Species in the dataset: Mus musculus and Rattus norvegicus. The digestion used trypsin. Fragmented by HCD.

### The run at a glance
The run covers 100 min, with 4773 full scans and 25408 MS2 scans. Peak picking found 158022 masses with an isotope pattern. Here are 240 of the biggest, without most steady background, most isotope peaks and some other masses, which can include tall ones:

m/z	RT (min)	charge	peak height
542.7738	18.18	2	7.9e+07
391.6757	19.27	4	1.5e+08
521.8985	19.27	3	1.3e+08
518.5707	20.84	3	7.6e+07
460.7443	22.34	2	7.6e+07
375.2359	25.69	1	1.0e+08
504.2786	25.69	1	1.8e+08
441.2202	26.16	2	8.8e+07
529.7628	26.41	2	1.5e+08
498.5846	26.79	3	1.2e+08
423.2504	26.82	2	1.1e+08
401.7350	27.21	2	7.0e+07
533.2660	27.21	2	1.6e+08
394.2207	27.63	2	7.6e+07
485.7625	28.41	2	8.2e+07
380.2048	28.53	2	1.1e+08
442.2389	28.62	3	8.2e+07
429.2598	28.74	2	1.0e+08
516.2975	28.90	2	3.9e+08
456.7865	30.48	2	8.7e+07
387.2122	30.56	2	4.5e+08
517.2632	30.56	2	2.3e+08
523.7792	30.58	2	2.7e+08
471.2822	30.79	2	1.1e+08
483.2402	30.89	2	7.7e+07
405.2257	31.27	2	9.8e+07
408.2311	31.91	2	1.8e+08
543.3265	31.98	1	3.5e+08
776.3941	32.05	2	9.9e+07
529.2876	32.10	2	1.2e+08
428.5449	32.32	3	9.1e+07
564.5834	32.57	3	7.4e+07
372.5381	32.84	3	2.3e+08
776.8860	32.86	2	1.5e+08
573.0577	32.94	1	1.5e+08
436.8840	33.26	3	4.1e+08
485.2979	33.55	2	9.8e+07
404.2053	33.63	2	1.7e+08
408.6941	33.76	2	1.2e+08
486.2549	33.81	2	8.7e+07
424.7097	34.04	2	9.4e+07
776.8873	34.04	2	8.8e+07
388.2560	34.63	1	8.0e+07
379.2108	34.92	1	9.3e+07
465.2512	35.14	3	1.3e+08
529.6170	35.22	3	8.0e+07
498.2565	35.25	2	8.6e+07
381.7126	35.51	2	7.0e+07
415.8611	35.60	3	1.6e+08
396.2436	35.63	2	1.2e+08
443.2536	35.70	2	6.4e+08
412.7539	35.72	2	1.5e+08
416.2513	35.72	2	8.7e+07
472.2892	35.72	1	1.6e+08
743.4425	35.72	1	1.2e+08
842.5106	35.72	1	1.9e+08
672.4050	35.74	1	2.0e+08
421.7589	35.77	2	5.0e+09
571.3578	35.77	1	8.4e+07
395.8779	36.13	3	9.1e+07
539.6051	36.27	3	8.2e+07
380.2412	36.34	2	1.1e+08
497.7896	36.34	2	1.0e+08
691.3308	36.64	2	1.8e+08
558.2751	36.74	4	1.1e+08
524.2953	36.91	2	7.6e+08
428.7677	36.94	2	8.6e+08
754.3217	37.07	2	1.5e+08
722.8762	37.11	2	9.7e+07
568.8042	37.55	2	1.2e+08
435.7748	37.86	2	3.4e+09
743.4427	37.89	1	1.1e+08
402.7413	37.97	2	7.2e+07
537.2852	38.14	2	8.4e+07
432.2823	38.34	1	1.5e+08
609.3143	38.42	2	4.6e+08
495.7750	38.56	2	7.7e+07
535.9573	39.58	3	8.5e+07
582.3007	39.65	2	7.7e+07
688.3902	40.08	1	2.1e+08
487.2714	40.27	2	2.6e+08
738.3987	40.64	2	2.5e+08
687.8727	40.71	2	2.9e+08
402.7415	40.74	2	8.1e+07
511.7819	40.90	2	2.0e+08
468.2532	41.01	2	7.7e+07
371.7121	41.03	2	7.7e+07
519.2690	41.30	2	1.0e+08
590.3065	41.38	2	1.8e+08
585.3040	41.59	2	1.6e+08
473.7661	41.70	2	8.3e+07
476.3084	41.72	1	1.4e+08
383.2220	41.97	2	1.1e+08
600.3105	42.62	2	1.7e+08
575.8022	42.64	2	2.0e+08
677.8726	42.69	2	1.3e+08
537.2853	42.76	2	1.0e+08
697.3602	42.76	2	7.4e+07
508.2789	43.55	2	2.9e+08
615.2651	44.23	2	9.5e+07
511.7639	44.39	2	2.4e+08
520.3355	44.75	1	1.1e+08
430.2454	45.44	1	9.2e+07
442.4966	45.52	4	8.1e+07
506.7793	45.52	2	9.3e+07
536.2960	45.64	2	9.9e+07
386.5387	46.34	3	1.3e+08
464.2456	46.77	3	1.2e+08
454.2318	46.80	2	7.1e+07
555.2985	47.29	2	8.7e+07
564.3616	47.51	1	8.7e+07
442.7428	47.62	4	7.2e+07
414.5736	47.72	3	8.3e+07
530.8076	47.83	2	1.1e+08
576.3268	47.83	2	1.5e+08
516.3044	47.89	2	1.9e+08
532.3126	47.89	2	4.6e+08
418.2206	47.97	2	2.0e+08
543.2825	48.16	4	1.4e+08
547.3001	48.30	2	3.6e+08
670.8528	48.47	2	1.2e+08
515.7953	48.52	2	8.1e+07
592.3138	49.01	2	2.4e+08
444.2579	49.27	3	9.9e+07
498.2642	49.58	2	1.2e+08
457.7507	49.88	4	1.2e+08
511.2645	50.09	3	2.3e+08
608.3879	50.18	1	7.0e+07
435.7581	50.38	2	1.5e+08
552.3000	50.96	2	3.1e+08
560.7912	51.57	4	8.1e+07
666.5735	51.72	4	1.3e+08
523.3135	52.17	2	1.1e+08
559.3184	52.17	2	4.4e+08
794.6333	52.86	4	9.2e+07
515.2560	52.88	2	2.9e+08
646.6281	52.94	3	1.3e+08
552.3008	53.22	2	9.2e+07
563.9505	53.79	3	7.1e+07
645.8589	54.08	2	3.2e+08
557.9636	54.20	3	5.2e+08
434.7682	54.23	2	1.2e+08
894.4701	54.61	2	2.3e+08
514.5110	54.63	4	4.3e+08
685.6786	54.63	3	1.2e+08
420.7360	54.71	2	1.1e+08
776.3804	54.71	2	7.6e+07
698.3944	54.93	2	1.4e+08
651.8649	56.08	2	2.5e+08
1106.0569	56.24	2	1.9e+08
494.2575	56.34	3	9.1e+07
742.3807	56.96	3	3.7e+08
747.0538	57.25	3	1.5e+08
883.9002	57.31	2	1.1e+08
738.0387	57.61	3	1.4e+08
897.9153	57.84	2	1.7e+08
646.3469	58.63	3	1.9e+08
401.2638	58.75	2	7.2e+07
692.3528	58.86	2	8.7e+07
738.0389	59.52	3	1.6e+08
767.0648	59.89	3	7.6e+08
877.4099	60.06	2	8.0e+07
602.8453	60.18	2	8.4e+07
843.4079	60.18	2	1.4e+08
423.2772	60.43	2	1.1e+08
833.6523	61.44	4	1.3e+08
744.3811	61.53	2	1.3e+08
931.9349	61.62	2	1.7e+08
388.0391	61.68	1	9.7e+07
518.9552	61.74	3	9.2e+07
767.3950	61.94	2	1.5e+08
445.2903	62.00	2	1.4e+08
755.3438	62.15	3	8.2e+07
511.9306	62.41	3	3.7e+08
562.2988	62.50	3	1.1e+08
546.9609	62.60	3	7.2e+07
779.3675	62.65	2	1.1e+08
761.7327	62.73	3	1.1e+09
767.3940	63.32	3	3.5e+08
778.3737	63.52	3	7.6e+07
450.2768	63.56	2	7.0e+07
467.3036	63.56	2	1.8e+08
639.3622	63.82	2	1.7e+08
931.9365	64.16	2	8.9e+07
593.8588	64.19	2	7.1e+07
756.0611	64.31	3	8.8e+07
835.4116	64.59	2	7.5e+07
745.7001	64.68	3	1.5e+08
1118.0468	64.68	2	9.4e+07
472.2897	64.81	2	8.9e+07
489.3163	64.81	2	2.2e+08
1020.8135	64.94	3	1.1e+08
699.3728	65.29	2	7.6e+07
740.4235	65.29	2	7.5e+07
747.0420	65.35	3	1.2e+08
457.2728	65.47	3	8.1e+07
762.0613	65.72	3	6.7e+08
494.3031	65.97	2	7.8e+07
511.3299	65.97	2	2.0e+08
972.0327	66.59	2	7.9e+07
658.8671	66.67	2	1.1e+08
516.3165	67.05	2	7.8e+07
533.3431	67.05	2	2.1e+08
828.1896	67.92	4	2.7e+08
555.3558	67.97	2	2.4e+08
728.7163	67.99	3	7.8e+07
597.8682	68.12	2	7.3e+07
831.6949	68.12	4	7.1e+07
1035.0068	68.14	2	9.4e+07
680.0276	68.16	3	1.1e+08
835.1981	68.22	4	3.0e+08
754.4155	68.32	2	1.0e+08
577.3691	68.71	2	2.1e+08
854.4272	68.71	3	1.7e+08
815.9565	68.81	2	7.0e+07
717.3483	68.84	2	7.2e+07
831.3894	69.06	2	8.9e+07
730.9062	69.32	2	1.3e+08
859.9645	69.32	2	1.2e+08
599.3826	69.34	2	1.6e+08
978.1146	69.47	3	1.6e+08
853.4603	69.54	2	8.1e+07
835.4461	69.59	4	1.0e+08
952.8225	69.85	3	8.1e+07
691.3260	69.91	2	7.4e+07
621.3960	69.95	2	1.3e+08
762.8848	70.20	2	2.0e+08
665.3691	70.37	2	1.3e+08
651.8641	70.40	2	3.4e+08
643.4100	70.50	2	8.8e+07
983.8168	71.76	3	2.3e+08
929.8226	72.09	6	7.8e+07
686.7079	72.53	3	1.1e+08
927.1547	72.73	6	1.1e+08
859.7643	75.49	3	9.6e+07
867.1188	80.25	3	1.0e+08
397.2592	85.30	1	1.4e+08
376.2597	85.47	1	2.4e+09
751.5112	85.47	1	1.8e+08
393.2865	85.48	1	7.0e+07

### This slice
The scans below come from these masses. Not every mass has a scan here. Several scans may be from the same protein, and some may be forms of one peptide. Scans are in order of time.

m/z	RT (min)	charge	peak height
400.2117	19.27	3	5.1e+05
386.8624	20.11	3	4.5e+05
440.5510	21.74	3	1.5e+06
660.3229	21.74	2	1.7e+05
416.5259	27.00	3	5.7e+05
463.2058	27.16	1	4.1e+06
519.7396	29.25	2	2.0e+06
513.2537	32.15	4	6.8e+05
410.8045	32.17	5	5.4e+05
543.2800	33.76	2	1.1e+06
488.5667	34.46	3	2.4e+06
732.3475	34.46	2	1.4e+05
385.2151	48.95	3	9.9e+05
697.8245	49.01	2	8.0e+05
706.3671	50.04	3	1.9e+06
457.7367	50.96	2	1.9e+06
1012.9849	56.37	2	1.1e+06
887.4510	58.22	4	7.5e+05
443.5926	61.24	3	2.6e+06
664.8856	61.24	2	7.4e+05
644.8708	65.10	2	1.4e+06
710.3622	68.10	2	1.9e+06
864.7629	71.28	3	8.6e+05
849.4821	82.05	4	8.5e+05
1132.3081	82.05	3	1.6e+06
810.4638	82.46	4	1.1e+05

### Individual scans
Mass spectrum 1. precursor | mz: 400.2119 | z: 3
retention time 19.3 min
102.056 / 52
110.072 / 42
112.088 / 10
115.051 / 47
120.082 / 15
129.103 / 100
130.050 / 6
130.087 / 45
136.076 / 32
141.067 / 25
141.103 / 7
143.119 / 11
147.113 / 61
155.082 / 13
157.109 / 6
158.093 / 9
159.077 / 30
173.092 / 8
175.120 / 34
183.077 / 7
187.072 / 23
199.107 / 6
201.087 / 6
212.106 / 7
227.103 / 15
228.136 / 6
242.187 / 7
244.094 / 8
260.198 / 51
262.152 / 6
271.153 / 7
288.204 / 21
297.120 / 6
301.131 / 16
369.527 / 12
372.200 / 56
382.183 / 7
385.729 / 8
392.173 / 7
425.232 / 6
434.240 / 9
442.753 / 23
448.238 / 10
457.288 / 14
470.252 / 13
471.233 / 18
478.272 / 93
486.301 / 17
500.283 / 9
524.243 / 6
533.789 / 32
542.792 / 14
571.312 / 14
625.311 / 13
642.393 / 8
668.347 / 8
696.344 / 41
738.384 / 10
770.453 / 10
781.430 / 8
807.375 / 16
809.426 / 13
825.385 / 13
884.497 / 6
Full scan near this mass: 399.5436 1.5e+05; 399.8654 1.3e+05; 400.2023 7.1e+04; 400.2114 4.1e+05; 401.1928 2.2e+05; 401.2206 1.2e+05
Potential peptides:
  GGEANQRPELK, 0.99
Interpreted peaks: 147.113: y(1), 260.198: y(2), 486.301: y(4), 642.393: y(5), 770.453: y(6), 385.729: y(6)++, 884.497: y(7), 442.753: y(7)++, 478.272: y(8)++, 542.792: y(9)++, 571.312: y(10)++, 115.051: b(2), 244.094: b(3), 129.103: y(1)-H2O, 130.087: y(1)-NH3, 242.187: y(2)-H2O, 434.240: y(7)-NH3++, 533.789: y(9)-H2O++, 297.120: b(4)-H2O, 470.252: int ANQR, 102.056: immonium E, 112.088: immonium R-NH3

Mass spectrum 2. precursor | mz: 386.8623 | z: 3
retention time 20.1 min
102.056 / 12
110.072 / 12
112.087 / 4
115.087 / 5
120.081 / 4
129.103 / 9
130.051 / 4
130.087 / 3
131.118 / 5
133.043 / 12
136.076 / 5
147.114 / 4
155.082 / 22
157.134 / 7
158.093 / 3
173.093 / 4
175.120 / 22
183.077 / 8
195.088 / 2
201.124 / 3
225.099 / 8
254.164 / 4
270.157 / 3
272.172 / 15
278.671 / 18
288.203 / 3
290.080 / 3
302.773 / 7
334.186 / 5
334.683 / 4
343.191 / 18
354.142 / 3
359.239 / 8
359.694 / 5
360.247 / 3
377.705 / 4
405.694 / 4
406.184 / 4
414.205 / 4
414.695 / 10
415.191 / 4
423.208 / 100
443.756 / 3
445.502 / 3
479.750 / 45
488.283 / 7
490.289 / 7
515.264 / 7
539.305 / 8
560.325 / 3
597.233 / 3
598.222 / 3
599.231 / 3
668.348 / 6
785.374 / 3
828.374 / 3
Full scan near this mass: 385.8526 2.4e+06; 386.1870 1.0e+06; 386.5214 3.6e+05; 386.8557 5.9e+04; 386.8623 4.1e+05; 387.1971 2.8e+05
Potential peptides:
  EALC(cam)EQRPR, 0.99
Interpreted peaks: 175.120: y(1), 272.172: y(2), 278.671: y(4)++, 343.191: y(5)++, 423.208: y(6)++, 479.750: y(7)++, 515.264: y(8)++, 158.093: y(1)-NH3, 254.164: y(2)-H2O, 539.305: y(4)-NH3, 270.157: y(4)-NH3++, 668.348: y(5)-NH3, 334.186: y(5)-H2O++, 828.374: y(6)-NH3, 414.205: y(6)-H2O++, 414.695: y(6)-NH3++, 183.077: b(2)-H2O, 102.056: a(1), 173.093: a(2), 290.080: int C(cam)E, 112.087: immonium R-NH3, 133.043: immonium C(cam)

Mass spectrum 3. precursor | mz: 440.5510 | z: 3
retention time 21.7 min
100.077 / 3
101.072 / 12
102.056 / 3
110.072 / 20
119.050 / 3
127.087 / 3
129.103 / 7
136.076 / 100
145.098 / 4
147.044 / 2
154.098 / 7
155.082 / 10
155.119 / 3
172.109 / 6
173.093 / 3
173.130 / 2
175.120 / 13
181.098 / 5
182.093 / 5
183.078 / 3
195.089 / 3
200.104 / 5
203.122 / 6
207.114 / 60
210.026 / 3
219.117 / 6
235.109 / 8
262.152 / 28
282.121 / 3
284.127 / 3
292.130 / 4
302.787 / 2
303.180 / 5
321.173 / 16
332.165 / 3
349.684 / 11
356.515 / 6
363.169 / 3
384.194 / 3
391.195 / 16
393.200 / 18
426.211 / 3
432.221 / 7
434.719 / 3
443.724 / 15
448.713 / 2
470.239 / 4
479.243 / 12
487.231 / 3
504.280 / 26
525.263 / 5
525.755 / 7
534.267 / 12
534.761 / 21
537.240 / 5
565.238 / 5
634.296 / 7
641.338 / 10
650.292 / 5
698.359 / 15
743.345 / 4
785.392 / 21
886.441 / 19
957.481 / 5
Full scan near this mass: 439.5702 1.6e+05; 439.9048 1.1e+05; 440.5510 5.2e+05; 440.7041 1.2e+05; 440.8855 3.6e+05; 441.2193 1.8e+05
Potential peptides:
  AYQATSGHLESR, 0.99
Interpreted peaks: 175.120: y(1), 262.152: y(2), 391.195: y(3), 504.280: y(4), 641.338: y(5), 321.173: y(5)++, 698.359: y(6), 349.684: y(6)++, 785.392: y(7), 393.200: y(7)++, 886.441: y(8), 443.724: y(8)++, 957.481: y(9), 479.243: y(9)++, 235.109: b(2), 363.169: b(3), 384.194: y(7)-H2O++, 434.719: y(8)-H2O++, 470.239: y(9)-H2O++, 534.267: y(10)-H2O++, 534.761: y(10)-NH3++, 207.114: a(2), 145.098: int AT-CO, 155.082: int AT-H2O, 172.109: int QA-CO, 173.093: int AT, 195.089: int GH, 200.104: int QA, 282.121: int SGH, 292.130: int YQ, 101.072: immonium Q, 102.056: immonium E, 110.072: immonium H, 136.076: immonium Y

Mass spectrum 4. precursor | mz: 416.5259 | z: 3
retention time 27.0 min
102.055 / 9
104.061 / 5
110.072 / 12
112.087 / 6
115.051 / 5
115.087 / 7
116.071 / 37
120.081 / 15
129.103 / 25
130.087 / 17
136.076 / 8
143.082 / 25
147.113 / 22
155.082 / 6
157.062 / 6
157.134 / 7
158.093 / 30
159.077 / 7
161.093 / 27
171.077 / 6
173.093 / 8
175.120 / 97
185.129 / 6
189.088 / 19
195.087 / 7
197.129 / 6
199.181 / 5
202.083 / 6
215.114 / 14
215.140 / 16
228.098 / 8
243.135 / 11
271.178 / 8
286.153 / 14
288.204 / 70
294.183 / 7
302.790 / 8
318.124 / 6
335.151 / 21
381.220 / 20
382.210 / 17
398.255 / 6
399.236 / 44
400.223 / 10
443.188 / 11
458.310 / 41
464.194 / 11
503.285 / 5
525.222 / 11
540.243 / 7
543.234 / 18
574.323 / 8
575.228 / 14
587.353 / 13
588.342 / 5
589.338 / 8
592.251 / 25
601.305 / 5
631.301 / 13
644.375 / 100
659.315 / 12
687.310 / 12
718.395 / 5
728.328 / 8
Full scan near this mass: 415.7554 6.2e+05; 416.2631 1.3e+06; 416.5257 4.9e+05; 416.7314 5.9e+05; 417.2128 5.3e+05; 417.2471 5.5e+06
Potential peptides:
  GHGGSFIQEC(cam)R, 0.99
Interpreted peaks: 175.120: y(1), 335.151: y(2), 464.194: y(3), 592.251: y(4), 195.087: b(2), 543.234: b(6), 158.093: y(1)-NH3, 318.124: y(2)-NH3, 575.228: y(4)-NH3, 525.222: b(6)-H2O, 202.083: int GGS, 102.055: immonium E, 110.072: immonium H, 112.087: immonium R-NH3, 120.081: immonium F

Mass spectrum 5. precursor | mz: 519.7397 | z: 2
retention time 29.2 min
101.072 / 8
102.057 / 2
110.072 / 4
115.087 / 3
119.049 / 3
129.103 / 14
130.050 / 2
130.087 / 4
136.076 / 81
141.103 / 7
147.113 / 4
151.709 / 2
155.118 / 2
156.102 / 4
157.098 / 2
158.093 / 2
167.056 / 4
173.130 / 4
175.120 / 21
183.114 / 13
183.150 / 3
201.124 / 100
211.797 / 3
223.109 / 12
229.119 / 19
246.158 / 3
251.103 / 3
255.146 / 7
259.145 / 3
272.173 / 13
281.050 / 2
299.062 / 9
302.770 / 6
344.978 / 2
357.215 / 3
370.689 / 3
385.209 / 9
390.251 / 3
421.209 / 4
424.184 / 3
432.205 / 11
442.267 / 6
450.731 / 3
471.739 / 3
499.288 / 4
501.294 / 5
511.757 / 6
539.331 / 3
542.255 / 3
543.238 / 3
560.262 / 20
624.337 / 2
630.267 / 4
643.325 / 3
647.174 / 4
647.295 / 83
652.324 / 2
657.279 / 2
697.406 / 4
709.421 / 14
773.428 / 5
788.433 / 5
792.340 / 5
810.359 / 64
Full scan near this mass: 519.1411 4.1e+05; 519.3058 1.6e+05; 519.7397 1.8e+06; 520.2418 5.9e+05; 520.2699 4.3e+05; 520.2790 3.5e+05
Potential peptides:
  DLYSQC(cam)PR, 0.99
Interpreted peaks: 175.120: y(1), 272.173: y(2), 432.205: y(3), 560.262: y(4), 647.295: y(5), 810.359: y(6), 229.119: b(2), 158.093: y(1)-NH3, 255.146: y(2)-NH3, 542.255: y(4)-H2O, 543.238: y(4)-NH3, 630.267: y(5)-NH3, 201.124: a(2), 223.109: int YS-CO, 251.103: int YS, 101.072: immonium Q, 136.076: immonium Y

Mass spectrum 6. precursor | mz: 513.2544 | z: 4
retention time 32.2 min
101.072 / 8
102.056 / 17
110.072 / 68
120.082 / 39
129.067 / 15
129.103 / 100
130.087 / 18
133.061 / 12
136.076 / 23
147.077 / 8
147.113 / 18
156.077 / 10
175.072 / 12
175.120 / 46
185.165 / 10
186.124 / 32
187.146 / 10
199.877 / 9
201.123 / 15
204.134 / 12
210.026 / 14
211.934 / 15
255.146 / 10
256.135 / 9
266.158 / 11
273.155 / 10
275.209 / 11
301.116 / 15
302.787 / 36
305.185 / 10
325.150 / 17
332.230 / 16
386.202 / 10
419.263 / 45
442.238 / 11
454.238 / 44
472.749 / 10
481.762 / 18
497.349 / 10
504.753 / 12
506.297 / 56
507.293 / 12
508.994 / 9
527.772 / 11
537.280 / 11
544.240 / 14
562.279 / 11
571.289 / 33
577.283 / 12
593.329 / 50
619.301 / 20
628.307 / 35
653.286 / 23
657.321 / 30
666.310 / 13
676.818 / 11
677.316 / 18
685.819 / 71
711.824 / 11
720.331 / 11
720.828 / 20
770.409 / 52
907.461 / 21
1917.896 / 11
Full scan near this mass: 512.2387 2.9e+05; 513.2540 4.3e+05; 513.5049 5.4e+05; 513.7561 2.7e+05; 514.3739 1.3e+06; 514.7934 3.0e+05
Potential peptides:
  EREELIHFSNDSSSSGKK, 0.99
Interpreted peaks: 147.113: y(1), 275.209: y(2), 332.230: y(3), 419.263: y(4), 506.297: y(5), 593.329: y(6), 544.240: b(4), 657.321: b(5), 770.409: b(6), 907.461: b(7), 454.238: b(7)++, 527.772: b(8)++, 571.289: b(9)++, 628.307: b(10)++, 685.819: b(11)++, 129.103: y(1)-H2O, 130.087: y(1)-NH3, 562.279: b(9)-H2O++, 619.301: b(10)-H2O++, 676.818: b(11)-H2O++, 677.316: b(11)-NH3++, 720.331: b(12)-H2O++, 720.828: b(12)-NH3++, 102.056: a(1), 508.994: p-NH3++++, 147.077: int SS-CO, 175.072: int SS, 186.124: int GK, 255.146: int SGK-H2O, 273.155: int SGK, 110.072: immonium H, 120.082: immonium F

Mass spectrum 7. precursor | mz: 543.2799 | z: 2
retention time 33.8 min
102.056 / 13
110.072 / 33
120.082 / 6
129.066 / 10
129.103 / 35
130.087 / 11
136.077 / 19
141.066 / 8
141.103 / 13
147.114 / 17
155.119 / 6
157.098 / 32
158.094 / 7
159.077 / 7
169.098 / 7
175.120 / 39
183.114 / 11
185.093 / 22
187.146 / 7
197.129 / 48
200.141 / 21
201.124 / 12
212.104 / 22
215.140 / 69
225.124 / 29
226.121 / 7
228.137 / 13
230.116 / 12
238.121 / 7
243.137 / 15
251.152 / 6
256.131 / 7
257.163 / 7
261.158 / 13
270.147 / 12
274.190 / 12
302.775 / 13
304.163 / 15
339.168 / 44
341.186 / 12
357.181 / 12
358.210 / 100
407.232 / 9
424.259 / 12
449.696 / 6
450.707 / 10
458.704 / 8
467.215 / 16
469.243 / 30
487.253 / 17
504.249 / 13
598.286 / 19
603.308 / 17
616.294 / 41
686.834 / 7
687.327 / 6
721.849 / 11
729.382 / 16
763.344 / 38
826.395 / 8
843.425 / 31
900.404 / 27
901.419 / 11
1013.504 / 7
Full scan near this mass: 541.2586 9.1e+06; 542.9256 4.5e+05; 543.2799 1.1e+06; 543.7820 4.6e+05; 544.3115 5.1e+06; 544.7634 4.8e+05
Potential peptides:
  ELNIEEPNK, 0.99
Interpreted peaks: 147.114: y(1), 261.158: y(2), 358.210: y(3), 487.253: y(4), 616.294: y(5), 729.382: y(6), 843.425: y(7), 243.137: b(2), 357.181: b(3), 129.103: y(1)-H2O, 130.087: y(1)-NH3, 341.186: y(3)-NH3, 469.243: y(4)-H2O, 598.286: y(5)-H2O, 826.395: y(7)-NH3, 225.124: b(2)-H2O, 339.168: b(3)-H2O, 102.056: a(1), 215.140: a(2), 200.141: int LN-CO, 212.104: int PN, 228.137: int LN

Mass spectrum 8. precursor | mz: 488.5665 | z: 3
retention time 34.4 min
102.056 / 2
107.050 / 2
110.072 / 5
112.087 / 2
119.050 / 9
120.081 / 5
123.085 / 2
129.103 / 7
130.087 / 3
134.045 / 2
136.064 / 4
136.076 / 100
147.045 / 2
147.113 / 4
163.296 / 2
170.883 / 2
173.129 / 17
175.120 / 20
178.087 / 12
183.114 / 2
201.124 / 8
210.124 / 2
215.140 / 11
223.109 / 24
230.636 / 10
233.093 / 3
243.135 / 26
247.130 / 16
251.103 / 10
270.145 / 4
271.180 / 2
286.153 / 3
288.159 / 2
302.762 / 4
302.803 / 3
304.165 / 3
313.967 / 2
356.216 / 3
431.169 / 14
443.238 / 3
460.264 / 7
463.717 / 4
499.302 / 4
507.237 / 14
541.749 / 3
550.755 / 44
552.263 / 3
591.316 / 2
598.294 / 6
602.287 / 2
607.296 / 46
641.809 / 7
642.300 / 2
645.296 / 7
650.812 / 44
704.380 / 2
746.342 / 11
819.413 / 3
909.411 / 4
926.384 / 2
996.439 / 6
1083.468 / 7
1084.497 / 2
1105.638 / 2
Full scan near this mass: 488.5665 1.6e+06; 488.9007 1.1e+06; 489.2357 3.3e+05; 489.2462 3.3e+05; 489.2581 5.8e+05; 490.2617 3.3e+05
Potential peptides:
  YSLSSYTSDRER, 0.99
Interpreted peaks: 175.120: y(1), 304.165: y(2), 460.264: y(3), 230.636: y(3)++, 463.717: y(7)++, 507.237: y(8)++, 550.755: y(9)++, 607.296: y(10)++, 650.812: y(11)++, 251.103: b(2), 286.153: y(2)-H2O, 443.238: y(3)-NH3, 746.342: y(6)-NH3, 909.411: y(7)-NH3, 996.439: y(8)-NH3, 1083.468: y(9)-NH3, 541.749: y(9)-H2O++, 598.294: y(10)-H2O++, 641.809: y(11)-H2O++, 642.300: y(11)-NH3++, 233.093: b(2)-H2O, 223.109: a(2), 173.129: int SL-CO, 183.114: int SL-H2O, 201.124: int SL, 102.056: immonium E, 112.087: immonium R-NH3, 136.076: immonium Y

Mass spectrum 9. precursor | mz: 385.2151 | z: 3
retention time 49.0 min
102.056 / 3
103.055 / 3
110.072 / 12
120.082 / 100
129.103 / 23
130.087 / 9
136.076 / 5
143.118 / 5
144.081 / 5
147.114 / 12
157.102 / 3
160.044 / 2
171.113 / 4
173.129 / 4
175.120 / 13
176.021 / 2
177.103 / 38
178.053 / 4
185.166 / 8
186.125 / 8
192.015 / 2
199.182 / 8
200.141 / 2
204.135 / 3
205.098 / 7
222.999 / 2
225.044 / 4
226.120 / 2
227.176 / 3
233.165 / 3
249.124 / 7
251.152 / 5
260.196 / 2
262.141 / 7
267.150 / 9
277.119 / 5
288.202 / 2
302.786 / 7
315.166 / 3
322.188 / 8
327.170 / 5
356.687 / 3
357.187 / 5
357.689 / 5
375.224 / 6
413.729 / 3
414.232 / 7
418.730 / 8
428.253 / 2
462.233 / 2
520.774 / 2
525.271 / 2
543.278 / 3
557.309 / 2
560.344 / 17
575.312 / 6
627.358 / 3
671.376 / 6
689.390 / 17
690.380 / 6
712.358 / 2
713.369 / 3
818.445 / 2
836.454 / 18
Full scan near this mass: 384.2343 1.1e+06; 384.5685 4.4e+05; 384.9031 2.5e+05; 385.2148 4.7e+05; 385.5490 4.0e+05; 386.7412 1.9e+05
Potential peptides:
  LGFFEGKLDK, 0.99
Interpreted peaks: 147.114: y(1), 262.141: y(2), 375.224: y(3), 560.344: y(5), 689.390: y(6), 836.454: y(7), 418.730: y(7)++, 520.774: y(9)++, 171.113: b(2), 129.103: y(1)-H2O, 130.087: y(1)-NH3, 671.376: y(6)-H2O, 818.445: y(7)-H2O, 143.118: a(2), 177.103: int GF-CO, 186.125: int GK, 205.098: int GF, 249.124: int FE-CO, 277.119: int FE, 315.166: int EGK, 428.253: int EGKL, 462.233: int FEGK, 102.056: immonium E, 120.082: immonium F

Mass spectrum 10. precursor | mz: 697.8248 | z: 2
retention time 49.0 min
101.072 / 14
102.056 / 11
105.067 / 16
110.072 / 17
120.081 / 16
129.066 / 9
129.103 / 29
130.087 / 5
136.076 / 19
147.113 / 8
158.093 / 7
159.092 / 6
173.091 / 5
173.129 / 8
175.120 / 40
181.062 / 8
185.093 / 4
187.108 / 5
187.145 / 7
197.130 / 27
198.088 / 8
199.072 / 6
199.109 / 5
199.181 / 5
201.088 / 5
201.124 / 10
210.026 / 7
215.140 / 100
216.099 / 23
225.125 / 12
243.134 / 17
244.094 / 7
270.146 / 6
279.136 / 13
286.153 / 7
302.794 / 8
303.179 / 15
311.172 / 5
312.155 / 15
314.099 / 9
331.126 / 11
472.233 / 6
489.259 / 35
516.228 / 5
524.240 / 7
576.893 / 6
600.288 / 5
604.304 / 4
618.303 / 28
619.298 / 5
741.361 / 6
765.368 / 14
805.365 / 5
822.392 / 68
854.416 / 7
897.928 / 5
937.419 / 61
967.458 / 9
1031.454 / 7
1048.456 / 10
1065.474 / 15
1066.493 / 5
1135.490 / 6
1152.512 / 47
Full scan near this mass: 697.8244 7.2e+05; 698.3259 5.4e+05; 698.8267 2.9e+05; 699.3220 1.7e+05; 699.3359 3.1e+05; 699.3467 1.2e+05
Potential peptides:
  EISQDGFEWQR, 0.99
Interpreted peaks: 175.120: y(1), 303.179: y(2), 489.259: y(3), 618.303: y(4), 765.368: y(5), 822.392: y(6), 937.419: y(7), 1065.474: y(8), 1152.512: y(9), 243.134: b(2), 158.093: y(1)-NH3, 286.153: y(2)-NH3, 472.233: y(3)-NH3, 600.288: y(4)-H2O, 805.365: y(6)-NH3, 1048.456: y(8)-NH3, 524.240: y(8)-H2O++, 1135.490: y(9)-NH3, 225.125: b(2)-H2O, 312.155: b(3)-H2O, 102.056: a(1), 215.140: a(2), 173.129: int IS-CO, 198.088: int SQ-H2O, 201.124: int IS, 216.099: int SQ, 244.094: int QD, 331.126: int SQD, 101.072: immonium Q, 120.081: immonium F, 159.092: immonium W

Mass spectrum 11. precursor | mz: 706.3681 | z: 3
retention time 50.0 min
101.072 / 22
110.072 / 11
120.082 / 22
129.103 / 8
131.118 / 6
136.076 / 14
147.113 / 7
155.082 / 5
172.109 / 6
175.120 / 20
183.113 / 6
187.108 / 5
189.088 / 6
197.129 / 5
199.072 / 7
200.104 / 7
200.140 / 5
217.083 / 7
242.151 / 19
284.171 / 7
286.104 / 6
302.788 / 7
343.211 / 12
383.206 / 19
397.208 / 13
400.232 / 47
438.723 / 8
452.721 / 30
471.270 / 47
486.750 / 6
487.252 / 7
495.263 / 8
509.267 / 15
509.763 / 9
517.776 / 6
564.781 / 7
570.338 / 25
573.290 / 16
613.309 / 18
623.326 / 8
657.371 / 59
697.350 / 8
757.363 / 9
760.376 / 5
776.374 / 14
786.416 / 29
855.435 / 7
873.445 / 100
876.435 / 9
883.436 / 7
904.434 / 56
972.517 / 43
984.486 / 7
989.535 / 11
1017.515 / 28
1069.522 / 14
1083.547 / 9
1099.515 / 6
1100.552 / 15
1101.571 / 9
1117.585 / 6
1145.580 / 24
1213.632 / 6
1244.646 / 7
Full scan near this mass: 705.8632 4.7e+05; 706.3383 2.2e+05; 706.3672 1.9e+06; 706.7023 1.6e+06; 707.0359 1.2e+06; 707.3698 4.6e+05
Potential peptides:
  FPRPDYQLQVSESVAPGAR, 0.99
Interpreted peaks: 175.120: y(1), 400.232: y(4), 471.270: y(5), 570.338: y(6), 657.371: y(7), 786.416: y(8), 873.445: y(9), 972.517: y(10), 613.309: b(5), 776.374: b(6), 904.434: b(7), 452.721: b(7)++, 1017.515: b(8), 509.267: b(8)++, 1145.580: b(9), 573.290: b(9)++, 1244.646: b(10), 383.206: y(4)-NH3, 855.435: y(9)-H2O, 1083.547: y(11)-NH3, 564.781: b(9)-NH3++, 876.435: a(7), 1117.585: a(9), 155.082: int PG, 187.108: int VS, 189.088: int SE-CO, 199.072: int SE-H2O, 217.083: int SE, 242.151: int QL, 757.363: int PRPDYQ, 101.072: immonium Q, 120.082: immonium F, 136.076: immonium Y

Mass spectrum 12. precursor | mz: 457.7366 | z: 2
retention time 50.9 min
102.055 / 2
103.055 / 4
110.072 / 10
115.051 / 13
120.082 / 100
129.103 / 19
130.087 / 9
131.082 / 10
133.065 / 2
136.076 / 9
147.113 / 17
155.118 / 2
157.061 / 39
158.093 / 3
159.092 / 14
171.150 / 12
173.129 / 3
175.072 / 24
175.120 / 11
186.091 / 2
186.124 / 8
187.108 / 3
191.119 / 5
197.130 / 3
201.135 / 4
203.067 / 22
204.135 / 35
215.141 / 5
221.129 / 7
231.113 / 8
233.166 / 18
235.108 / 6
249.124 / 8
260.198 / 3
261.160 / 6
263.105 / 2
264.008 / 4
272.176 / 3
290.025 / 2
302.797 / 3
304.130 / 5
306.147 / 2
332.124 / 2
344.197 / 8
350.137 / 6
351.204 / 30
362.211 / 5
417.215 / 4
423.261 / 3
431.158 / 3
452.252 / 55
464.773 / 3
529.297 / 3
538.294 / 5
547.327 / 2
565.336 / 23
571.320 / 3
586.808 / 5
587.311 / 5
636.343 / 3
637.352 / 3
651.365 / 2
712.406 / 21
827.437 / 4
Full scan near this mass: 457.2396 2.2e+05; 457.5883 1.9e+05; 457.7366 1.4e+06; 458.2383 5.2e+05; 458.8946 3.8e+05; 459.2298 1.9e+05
Potential peptides:
  SDFITFGK, 0.99
Interpreted peaks: 147.113: y(1), 204.135: y(2), 351.204: y(3), 452.252: y(4), 565.336: y(5), 712.406: y(6), 827.437: y(7), 203.067: b(2), 350.137: b(3), 129.103: y(1)-H2O, 130.087: y(1)-NH3, 186.124: y(2)-H2O, 187.108: y(2)-NH3, 547.327: y(5)-H2O, 332.124: b(3)-H2O, 175.072: a(2), 197.130: int IT-H2O, 215.141: int IT, 221.129: int TF-CO, 231.113: int TF-H2O, 233.166: int FI-CO, 235.108: int DF-CO, 249.124: int TF, 261.160: int FI, 263.105: int DF, 306.147: int TFG, 344.197: int FIT-H2O, 362.211: int FIT, 120.082: immonium F

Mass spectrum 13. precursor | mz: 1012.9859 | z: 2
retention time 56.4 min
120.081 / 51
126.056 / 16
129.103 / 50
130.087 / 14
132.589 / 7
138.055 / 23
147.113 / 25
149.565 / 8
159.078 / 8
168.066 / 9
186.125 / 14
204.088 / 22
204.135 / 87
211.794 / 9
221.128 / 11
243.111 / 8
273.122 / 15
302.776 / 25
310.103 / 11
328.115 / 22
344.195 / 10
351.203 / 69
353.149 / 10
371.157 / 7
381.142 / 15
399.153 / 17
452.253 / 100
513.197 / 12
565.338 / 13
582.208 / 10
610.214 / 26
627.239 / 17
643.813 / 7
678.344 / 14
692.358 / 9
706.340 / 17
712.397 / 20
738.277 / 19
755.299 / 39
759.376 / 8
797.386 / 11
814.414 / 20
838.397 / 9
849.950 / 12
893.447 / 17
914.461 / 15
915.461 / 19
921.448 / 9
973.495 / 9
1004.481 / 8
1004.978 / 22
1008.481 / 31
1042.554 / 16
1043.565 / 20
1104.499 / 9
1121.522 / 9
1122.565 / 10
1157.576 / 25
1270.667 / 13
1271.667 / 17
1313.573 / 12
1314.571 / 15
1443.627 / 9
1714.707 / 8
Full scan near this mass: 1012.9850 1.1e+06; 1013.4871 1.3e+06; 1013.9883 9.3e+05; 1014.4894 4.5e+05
Relative to scan 12, the neutral mass is about 1110.50 Da heavier. The peaks in common include that scan's y(1), y(2), y(3), y(4), y(5) and y(6). Shifted by that mass: scan 12's b(2) to 1313.573 (b(12) here).
Potential peptides:
  (pyro)-QESANNQIDKSDFITFGK, 0.99
Interpreted peaks: 147.113: y(1), 204.135: y(2), 351.203: y(3), 452.253: y(4), 565.338: y(5), 712.397: y(6), 914.461: y(8), 1042.554: y(9), 1157.576: y(10), 1270.667: y(11), 328.115: b(3), 399.153: b(4), 513.197: b(5), 627.239: b(6), 755.299: b(7), 1313.573: b(12), 129.103: y(1)-H2O, 130.087: y(1)-NH3, 186.125: y(2)-H2O, 310.103: b(3)-H2O, 381.142: b(4)-H2O, 610.214: b(6)-NH3, 738.277: b(7)-NH3, 1443.627: b(13)-NH3, 371.157: a(4), 1004.481: p-NH3++, 159.078: int SA, 243.111: int NQ, 273.122: int SAN, 120.081: immonium F, 1043.565: y(9) isotope, 1271.667: y(11) isotope, 1314.571: b(12) isotope

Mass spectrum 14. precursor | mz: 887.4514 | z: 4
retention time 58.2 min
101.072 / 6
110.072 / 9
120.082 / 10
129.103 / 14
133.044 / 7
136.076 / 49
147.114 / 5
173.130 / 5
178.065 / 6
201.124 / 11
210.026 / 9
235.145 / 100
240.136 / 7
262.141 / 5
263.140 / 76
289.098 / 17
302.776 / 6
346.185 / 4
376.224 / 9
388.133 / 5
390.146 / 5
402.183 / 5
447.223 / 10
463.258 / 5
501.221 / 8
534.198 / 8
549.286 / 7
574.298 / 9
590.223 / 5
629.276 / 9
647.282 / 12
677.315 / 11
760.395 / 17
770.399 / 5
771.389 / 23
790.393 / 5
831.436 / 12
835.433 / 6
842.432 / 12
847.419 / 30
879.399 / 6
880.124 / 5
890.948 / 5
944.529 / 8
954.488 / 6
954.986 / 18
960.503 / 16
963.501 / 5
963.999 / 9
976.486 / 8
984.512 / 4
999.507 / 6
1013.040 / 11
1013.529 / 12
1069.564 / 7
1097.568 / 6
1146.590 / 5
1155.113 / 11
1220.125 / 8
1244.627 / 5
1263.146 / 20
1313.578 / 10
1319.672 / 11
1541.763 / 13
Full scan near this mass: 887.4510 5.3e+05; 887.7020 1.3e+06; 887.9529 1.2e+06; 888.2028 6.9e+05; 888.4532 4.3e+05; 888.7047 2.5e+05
Potential peptides:
  YVISGTC(cam)QISEGNLVQQKPAEFHLGLTEGQDK, 0.99
Interpreted peaks: 147.114: y(1), 262.141: y(2), 447.223: y(4), 677.315: y(6), 790.393: y(7), 847.419: y(8), 960.503: y(9), 1097.568: y(10), 549.286: y(10)++, 1244.627: y(11), 1541.763: y(14), 771.389: y(14)++, 835.433: y(15)++, 963.501: y(17)++, 1013.040: y(18)++, 1069.564: y(19)++, 1155.113: y(21)++, 770.399: y(21)+++, 1263.146: y(23)++, 842.432: y(23)+++, 1319.672: y(24)++, 880.124: y(24)+++, 263.140: b(2), 376.224: b(3), 463.258: b(4), 129.103: y(1)-H2O, 890.948: y(16)-NH3++, 954.488: y(17)-H2O++, 954.986: y(17)-NH3++, 1146.590: y(21)-NH3++, 235.145: a(2), 173.130: int IS-CO, 201.124: int IS, 289.098: int C(cam)Q, 390.146: int TC(cam)Q, 402.183: int C(cam)QI, 101.072: immonium Q, 110.072: immonium H, 120.082: immonium F, 133.044: immonium C(cam), 136.076: immonium Y, 963.999: y(17)++ isotope

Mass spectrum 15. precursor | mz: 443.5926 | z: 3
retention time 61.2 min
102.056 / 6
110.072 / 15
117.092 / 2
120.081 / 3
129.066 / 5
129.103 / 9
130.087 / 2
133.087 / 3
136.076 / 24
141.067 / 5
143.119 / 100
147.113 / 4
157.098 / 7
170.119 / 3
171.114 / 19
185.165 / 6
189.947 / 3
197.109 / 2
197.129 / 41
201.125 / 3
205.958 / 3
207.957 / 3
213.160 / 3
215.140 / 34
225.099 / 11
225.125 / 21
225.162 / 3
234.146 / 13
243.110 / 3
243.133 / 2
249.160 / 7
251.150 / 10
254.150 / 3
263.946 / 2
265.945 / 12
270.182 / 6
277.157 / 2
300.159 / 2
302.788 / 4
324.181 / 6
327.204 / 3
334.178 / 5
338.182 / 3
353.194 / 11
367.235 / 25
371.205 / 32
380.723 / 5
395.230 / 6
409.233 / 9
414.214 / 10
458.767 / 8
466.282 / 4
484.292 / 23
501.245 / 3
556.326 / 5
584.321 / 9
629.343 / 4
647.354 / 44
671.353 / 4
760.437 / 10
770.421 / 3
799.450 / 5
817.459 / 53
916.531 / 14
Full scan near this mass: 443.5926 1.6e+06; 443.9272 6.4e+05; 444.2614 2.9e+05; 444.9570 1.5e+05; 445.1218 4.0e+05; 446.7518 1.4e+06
Potential peptides:
  ELGIVGLYLHSK, 0.99
Interpreted peaks: 147.113: y(1), 234.146: y(2), 371.205: y(3), 484.292: y(4), 647.354: y(5), 324.181: y(5)++, 760.437: y(6), 380.723: y(6)++, 817.459: y(7), 409.233: y(7)++, 916.531: y(8), 458.767: y(8)++, 243.133: b(2), 300.159: b(3), 129.103: y(1)-H2O, 130.087: y(1)-NH3, 353.194: y(3)-H2O, 466.282: y(4)-H2O, 629.343: y(5)-H2O, 799.450: y(7)-H2O, 225.125: b(2)-H2O, 395.230: b(4)-H2O, 102.056: a(1), 215.140: a(2), 143.119: int LG-CO, 157.098: int VG, 171.114: int LG, 185.165: int IV-CO, 213.160: int IV, 225.099: int HS, 249.160: int LY-CO, 251.150: int LH, 270.182: int GIV, 277.157: int LY, 327.204: int GIVG, 334.178: int GLY, 338.182: int LHS, 414.214: int YLH, 501.245: int YLHS, 110.072: immonium H, 136.076: immonium Y

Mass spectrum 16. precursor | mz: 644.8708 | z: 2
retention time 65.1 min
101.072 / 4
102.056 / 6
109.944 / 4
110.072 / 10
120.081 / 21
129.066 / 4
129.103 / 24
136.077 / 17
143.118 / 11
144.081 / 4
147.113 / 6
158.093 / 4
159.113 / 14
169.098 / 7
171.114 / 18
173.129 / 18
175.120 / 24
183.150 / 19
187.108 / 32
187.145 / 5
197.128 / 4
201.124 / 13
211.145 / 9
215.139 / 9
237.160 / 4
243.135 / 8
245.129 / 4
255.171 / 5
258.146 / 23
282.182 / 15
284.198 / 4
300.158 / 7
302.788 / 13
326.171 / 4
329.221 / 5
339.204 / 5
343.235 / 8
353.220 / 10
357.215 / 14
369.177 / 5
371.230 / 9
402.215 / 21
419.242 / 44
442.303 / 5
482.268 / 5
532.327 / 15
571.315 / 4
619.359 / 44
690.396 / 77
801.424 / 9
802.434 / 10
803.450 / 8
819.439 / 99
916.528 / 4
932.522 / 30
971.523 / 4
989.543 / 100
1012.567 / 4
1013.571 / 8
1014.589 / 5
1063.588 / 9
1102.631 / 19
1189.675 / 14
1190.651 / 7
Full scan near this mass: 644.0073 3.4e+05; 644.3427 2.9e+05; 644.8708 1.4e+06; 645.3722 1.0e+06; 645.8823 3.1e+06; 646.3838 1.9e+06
Potential peptides:
  VSLGLEASLPFR, 0.99
Interpreted peaks: 175.120: y(1), 419.242: y(3), 532.327: y(4), 619.359: y(5), 690.396: y(6), 819.439: y(7), 932.522: y(8), 989.543: y(9), 1102.631: y(10), 187.108: b(2), 357.215: b(4), 158.093: y(1)-NH3, 402.215: y(3)-NH3, 801.424: y(7)-H2O, 169.098: b(2)-H2O, 282.182: b(3)-H2O, 339.204: b(4)-H2O, 159.113: a(2), 329.221: a(4), 143.118: int LG-CO, 171.114: int LG, 173.129: int SL-CO, 183.150: int LP-CO, 201.124: int SL, 211.145: int LP, 215.139: int LE-CO, 243.135: int LE, 245.129: int PF, 258.146: int SLG, 284.198: int LGL, 300.158: int GLE, 371.230: int SLGL, 102.056: immonium E, 120.081: immonium F

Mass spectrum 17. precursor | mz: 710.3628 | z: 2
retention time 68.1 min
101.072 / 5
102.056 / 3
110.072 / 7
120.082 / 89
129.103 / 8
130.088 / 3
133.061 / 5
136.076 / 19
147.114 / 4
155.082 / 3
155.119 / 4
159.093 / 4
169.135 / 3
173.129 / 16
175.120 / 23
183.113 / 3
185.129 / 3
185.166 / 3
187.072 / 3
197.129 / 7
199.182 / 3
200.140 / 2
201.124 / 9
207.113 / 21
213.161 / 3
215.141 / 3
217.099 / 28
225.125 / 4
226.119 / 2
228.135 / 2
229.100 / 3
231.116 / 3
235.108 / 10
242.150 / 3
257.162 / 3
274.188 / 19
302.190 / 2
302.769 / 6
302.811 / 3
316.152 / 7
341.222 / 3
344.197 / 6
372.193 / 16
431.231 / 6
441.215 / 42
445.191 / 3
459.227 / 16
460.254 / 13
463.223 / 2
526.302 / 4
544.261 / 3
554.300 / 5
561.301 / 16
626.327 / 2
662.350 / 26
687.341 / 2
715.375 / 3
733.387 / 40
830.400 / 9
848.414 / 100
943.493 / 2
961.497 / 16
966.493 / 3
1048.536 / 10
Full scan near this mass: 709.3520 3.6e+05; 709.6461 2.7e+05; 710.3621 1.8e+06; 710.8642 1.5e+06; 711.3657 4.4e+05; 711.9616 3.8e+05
Potential peptides:
  (pyro)-QLFSIDATTGEVR, 0.99
Interpreted peaks: 175.120: y(1), 274.188: y(2), 460.254: y(4), 561.301: y(5), 662.350: y(6), 733.387: y(7), 848.414: y(8), 961.497: y(9), 1048.536: y(10), 225.125: b(2), 372.193: b(3), 459.227: b(4), 687.341: b(6), 257.162: y(2)-NH3, 715.375: y(7)-H2O, 830.400: y(8)-H2O, 943.493: y(9)-H2O, 207.113: b(2)-H2O, 441.215: b(4)-H2O, 554.300: b(5)-H2O, 197.129: a(2), 344.197: a(3), 431.231: a(4), 173.129: int SI-CO, 183.113: int SI-H2O, 187.072: int DA, 201.124: int SI, 217.099: int FS-H2O, 235.108: int FS, 316.152: int SID, 463.223: int FSID, 101.072: immonium Q, 102.056: immonium E, 120.082: immonium F

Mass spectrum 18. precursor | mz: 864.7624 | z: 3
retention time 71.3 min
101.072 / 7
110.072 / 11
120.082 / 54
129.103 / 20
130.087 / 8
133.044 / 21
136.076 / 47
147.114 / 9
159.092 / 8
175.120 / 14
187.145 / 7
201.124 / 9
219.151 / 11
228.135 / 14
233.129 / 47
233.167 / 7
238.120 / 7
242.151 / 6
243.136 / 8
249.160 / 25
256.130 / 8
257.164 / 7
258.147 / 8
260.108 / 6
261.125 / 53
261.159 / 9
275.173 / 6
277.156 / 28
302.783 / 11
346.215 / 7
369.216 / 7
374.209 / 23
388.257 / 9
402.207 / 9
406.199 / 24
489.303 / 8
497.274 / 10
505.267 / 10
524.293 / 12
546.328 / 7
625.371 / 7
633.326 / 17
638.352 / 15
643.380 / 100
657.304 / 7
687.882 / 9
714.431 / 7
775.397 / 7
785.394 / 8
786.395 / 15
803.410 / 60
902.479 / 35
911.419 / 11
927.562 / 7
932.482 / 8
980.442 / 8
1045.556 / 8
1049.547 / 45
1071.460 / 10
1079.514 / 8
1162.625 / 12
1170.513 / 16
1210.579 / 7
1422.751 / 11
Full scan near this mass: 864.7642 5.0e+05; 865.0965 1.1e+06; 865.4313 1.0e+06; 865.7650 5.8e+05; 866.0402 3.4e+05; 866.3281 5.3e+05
Potential peptides:
  YLEVQYDC(cam)VPYIFVC(cam)PGTLQK, 0.99
Interpreted peaks: 147.114: y(1), 275.173: y(2), 388.257: y(3), 489.303: y(4), 546.328: y(5), 643.380: y(6), 803.410: y(7), 402.207: y(7)++, 902.479: y(8), 1049.547: y(9), 1162.625: y(10), 1422.751: y(12), 277.156: b(2), 406.199: b(3), 505.267: b(4), 633.326: b(5), 911.419: b(7), 1071.460: b(8), 1170.513: b(9), 129.103: y(1)-H2O, 130.087: y(1)-NH3, 257.164: y(2)-H2O, 258.147: y(2)-NH3, 625.371: y(6)-H2O, 785.394: y(7)-H2O, 249.160: a(2), 228.135: int VQ, 233.129: int PY-CO, 233.167: int IF-CO, 238.120: int PGT-H2O, 242.151: int LQ, 243.136: int LE, 256.130: int PGT, 260.108: int C(cam)V, 261.125: int PY, 261.159: int IF, 369.216: int PGTL, 374.209: int PYI, 497.274: int PGTLQ, 101.072: immonium Q, 120.082: immonium F, 133.044: immonium C(cam), 136.076: immonium Y

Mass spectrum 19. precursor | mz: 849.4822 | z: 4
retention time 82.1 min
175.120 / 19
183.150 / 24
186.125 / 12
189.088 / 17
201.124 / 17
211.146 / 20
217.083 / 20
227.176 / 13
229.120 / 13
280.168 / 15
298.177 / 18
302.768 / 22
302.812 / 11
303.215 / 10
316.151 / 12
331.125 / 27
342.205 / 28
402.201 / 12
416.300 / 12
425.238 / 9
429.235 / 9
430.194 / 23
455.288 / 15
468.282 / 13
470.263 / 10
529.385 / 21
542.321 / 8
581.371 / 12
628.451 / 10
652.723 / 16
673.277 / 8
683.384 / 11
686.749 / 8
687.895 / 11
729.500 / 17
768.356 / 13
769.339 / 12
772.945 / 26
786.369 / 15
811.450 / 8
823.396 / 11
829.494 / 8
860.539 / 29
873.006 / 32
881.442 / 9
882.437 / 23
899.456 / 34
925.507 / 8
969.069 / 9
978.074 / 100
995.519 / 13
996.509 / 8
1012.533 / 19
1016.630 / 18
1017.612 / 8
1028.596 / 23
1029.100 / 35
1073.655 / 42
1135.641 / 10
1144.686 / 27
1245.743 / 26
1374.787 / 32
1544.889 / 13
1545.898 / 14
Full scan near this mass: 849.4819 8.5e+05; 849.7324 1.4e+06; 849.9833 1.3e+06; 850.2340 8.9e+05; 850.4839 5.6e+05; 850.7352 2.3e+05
Potential peptides:
  SENVQDLLLLDVTPLSLGIETAGGVMTVLIKR, 0.99
Interpreted peaks: 175.120: y(1), 303.215: y(2), 416.300: y(3), 529.385: y(4), 628.451: y(5), 729.500: y(6), 860.539: y(7), 1016.630: y(9), 1073.655: y(10), 1144.686: y(11), 1245.743: y(12), 1374.787: y(13), 687.895: y(13)++, 1544.889: y(15), 772.945: y(15)++, 829.494: y(16)++, 873.006: y(17)++, 978.074: y(19)++, 1028.596: y(20)++, 1135.641: y(22)++, 217.083: b(2), 331.125: b(3), 430.194: b(4), 673.277: b(6), 786.369: b(7), 899.456: b(8), 1012.533: b(9), 969.069: y(19)-H2O++, 768.356: b(7)-H2O, 769.339: b(7)-NH3, 881.442: b(8)-H2O, 995.519: b(9)-NH3, 189.088: a(2), 402.201: a(4), 183.150: int PL-CO, 201.124: int VT, 211.146: int PL, 227.176: int LL, 229.120: int DL, 280.168: int VTP-H2O, 298.177: int VTP, 316.151: int DVT, 342.205: int DLL, 429.235: int LDVT, 455.288: int DLLL, 468.282: int PLSLG, 470.263: int QDLL, 581.371: int PLSLGI, 1029.100: y(20)++ isotope, 1545.898: y(15) isotope

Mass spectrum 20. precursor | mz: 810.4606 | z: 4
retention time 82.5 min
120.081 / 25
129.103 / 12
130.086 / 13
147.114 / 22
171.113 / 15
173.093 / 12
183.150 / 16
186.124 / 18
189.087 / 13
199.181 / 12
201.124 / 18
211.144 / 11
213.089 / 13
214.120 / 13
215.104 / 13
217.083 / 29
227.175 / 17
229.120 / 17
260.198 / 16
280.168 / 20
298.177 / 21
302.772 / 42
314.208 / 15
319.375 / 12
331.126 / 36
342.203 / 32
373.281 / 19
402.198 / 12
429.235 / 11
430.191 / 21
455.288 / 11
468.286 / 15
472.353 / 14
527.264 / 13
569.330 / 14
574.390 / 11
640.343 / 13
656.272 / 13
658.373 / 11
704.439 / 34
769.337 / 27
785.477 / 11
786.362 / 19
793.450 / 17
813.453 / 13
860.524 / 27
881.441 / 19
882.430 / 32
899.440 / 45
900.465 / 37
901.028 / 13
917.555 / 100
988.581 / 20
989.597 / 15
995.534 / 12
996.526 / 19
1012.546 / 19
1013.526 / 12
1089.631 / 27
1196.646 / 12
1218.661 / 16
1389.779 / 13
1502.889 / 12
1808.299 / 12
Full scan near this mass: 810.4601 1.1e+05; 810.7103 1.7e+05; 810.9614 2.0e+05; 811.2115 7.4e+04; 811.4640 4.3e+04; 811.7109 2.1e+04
Against scan 19, the neutral mass is about 156.09 Da lighter. Shared peaks include that scan's b(2), b(3), b(4), b(7), b(8) and b(9). Moved by the same mass: scan 19's y(5) to 472.353 (y(4) here), y(7) to 704.439 (y(6) here), y(9) to 860.524 (y(8) here), y(10) to 917.555 (y(9) here), y(11) to 988.581 (y(10) here).
Potential peptides:
  SENVQDLLLLDVTPLSLGIETAGGVMTVLIK, 0.90
Interpreted peaks: 147.114: y(1), 260.198: y(2), 373.281: y(3), 472.353: y(4), 704.439: y(6), 860.524: y(8), 917.555: y(9), 988.581: y(10), 1089.631: y(11), 1218.661: y(12), 217.083: b(2), 331.126: b(3), 430.191: b(4), 786.362: b(7), 899.440: b(8), 1012.546: b(9), 129.103: y(1)-H2O, 130.086: y(1)-NH3, 769.337: b(7)-NH3, 881.441: b(8)-H2O, 882.430: b(8)-NH3, 189.087: a(2), 402.198: a(4), 171.113: int LG, 173.093: int TA, 183.150: int PL-CO, 186.124: int NV-CO, 199.181: int LL-CO, 201.124: int VT, 211.144: int PL, 214.120: int NV, 215.104: int DV, 227.175: int LL, 229.120: int DL, 280.168: int VTP-H2O, 298.177: int VTP, 314.208: int LSL, 342.203: int DLL, 429.235: int LDVT, 455.288: int DLLL, 468.286: int PLSLG

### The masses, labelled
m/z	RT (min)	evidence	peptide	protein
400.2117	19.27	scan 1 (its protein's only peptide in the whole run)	GGEANQRPELK	Dag1 (rests on one peptide)
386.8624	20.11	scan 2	EALC(cam)EQRPR	Pcdhac2
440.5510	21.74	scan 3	AYQATSGHLESR	Map4
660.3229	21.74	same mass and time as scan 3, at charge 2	AYQATSGHLESR	Map4
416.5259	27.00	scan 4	GHGGSFIQEC(cam)R	Prickle2
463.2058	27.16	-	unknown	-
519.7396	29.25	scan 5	DLYSQC(cam)PR	Prickle2
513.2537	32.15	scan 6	EREELIHFSNDSSSSGKK	Map4
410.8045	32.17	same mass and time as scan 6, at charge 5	EREELIHFSNDSSSSGKK	Map4
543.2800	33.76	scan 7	ELNIEEPNK	Map4
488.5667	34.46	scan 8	YSLSSYTSDRER	Pcdhac2
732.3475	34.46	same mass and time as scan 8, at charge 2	YSLSSYTSDRER	Pcdhac2
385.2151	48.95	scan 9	LGFFEGKLDK	Map4
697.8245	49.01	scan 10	EISQDGFEWQR	Map4
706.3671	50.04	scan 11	FPRPDYQLQVSESVAPGAR	Pcdhac2
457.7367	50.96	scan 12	SDFITFGK	Pcdhac2 (or a close relative)
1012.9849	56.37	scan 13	(pyro)-QESANNQIDKSDFITFGK	Pcdhac2
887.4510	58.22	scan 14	YVISGTC(cam)QISEGNLVQQKPAEFHLGLTEGQDK	Map4
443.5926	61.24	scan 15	ELGIVGLYLHSK	Map4
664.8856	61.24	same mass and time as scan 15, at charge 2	ELGIVGLYLHSK	Map4
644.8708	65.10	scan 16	VSLGLEASLPFR	Pcdhac2
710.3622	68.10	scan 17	(pyro)-QLFSIDATTGEVR	Pcdhac2
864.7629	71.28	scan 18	YLEVQYDC(cam)VPYIFVC(cam)PGTLQK	Adgrl1
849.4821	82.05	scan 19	SENVQDLLLLDVTPLSLGIETAGGVMTVLIKR	Hspa8
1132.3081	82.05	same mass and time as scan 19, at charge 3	SENVQDLLLLDVTPLSLGIETAGGVMTVLIKR	Hspa8
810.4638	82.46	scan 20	SENVQDLLLLDVTPLSLGIETAGGVMTVLIK	Hspa8

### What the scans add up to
- Scans 2, 8, 11, 12, 13, 16 and 17: 7 peptides of Cadherin-related neuronal receptor c2 (Pcdhac2, Q767H7, Rattus norvegicus). These scans cover residues 107-115, 147-165, 293-317, 399-410 and 957-974 of its 1006 residues. 1 of the peptides could also come from a close relative.
- Scans 3, 6, 7, 9, 10, 14 and 15: 7 peptides of Microtubule-associated protein (Map4, A0A8I5ZRQ1, Rattus norvegicus). These scans cover residues 37-47, 81-143 and 397-426 of its 904 residues.
- Scans 4 and 5: 2 peptides of Prickle-like protein 2 (Prickle2, Q80Y24, Mus musculus). These scans cover residues 459-469 and 744-751 of its 845 residues.
- Scans 19 and 20: 2 peptides of Heat shock cognate 71 kDa protein (Hspa8, P63017, Mus musculus). These scans cover residues 385-416 of its 646 residues.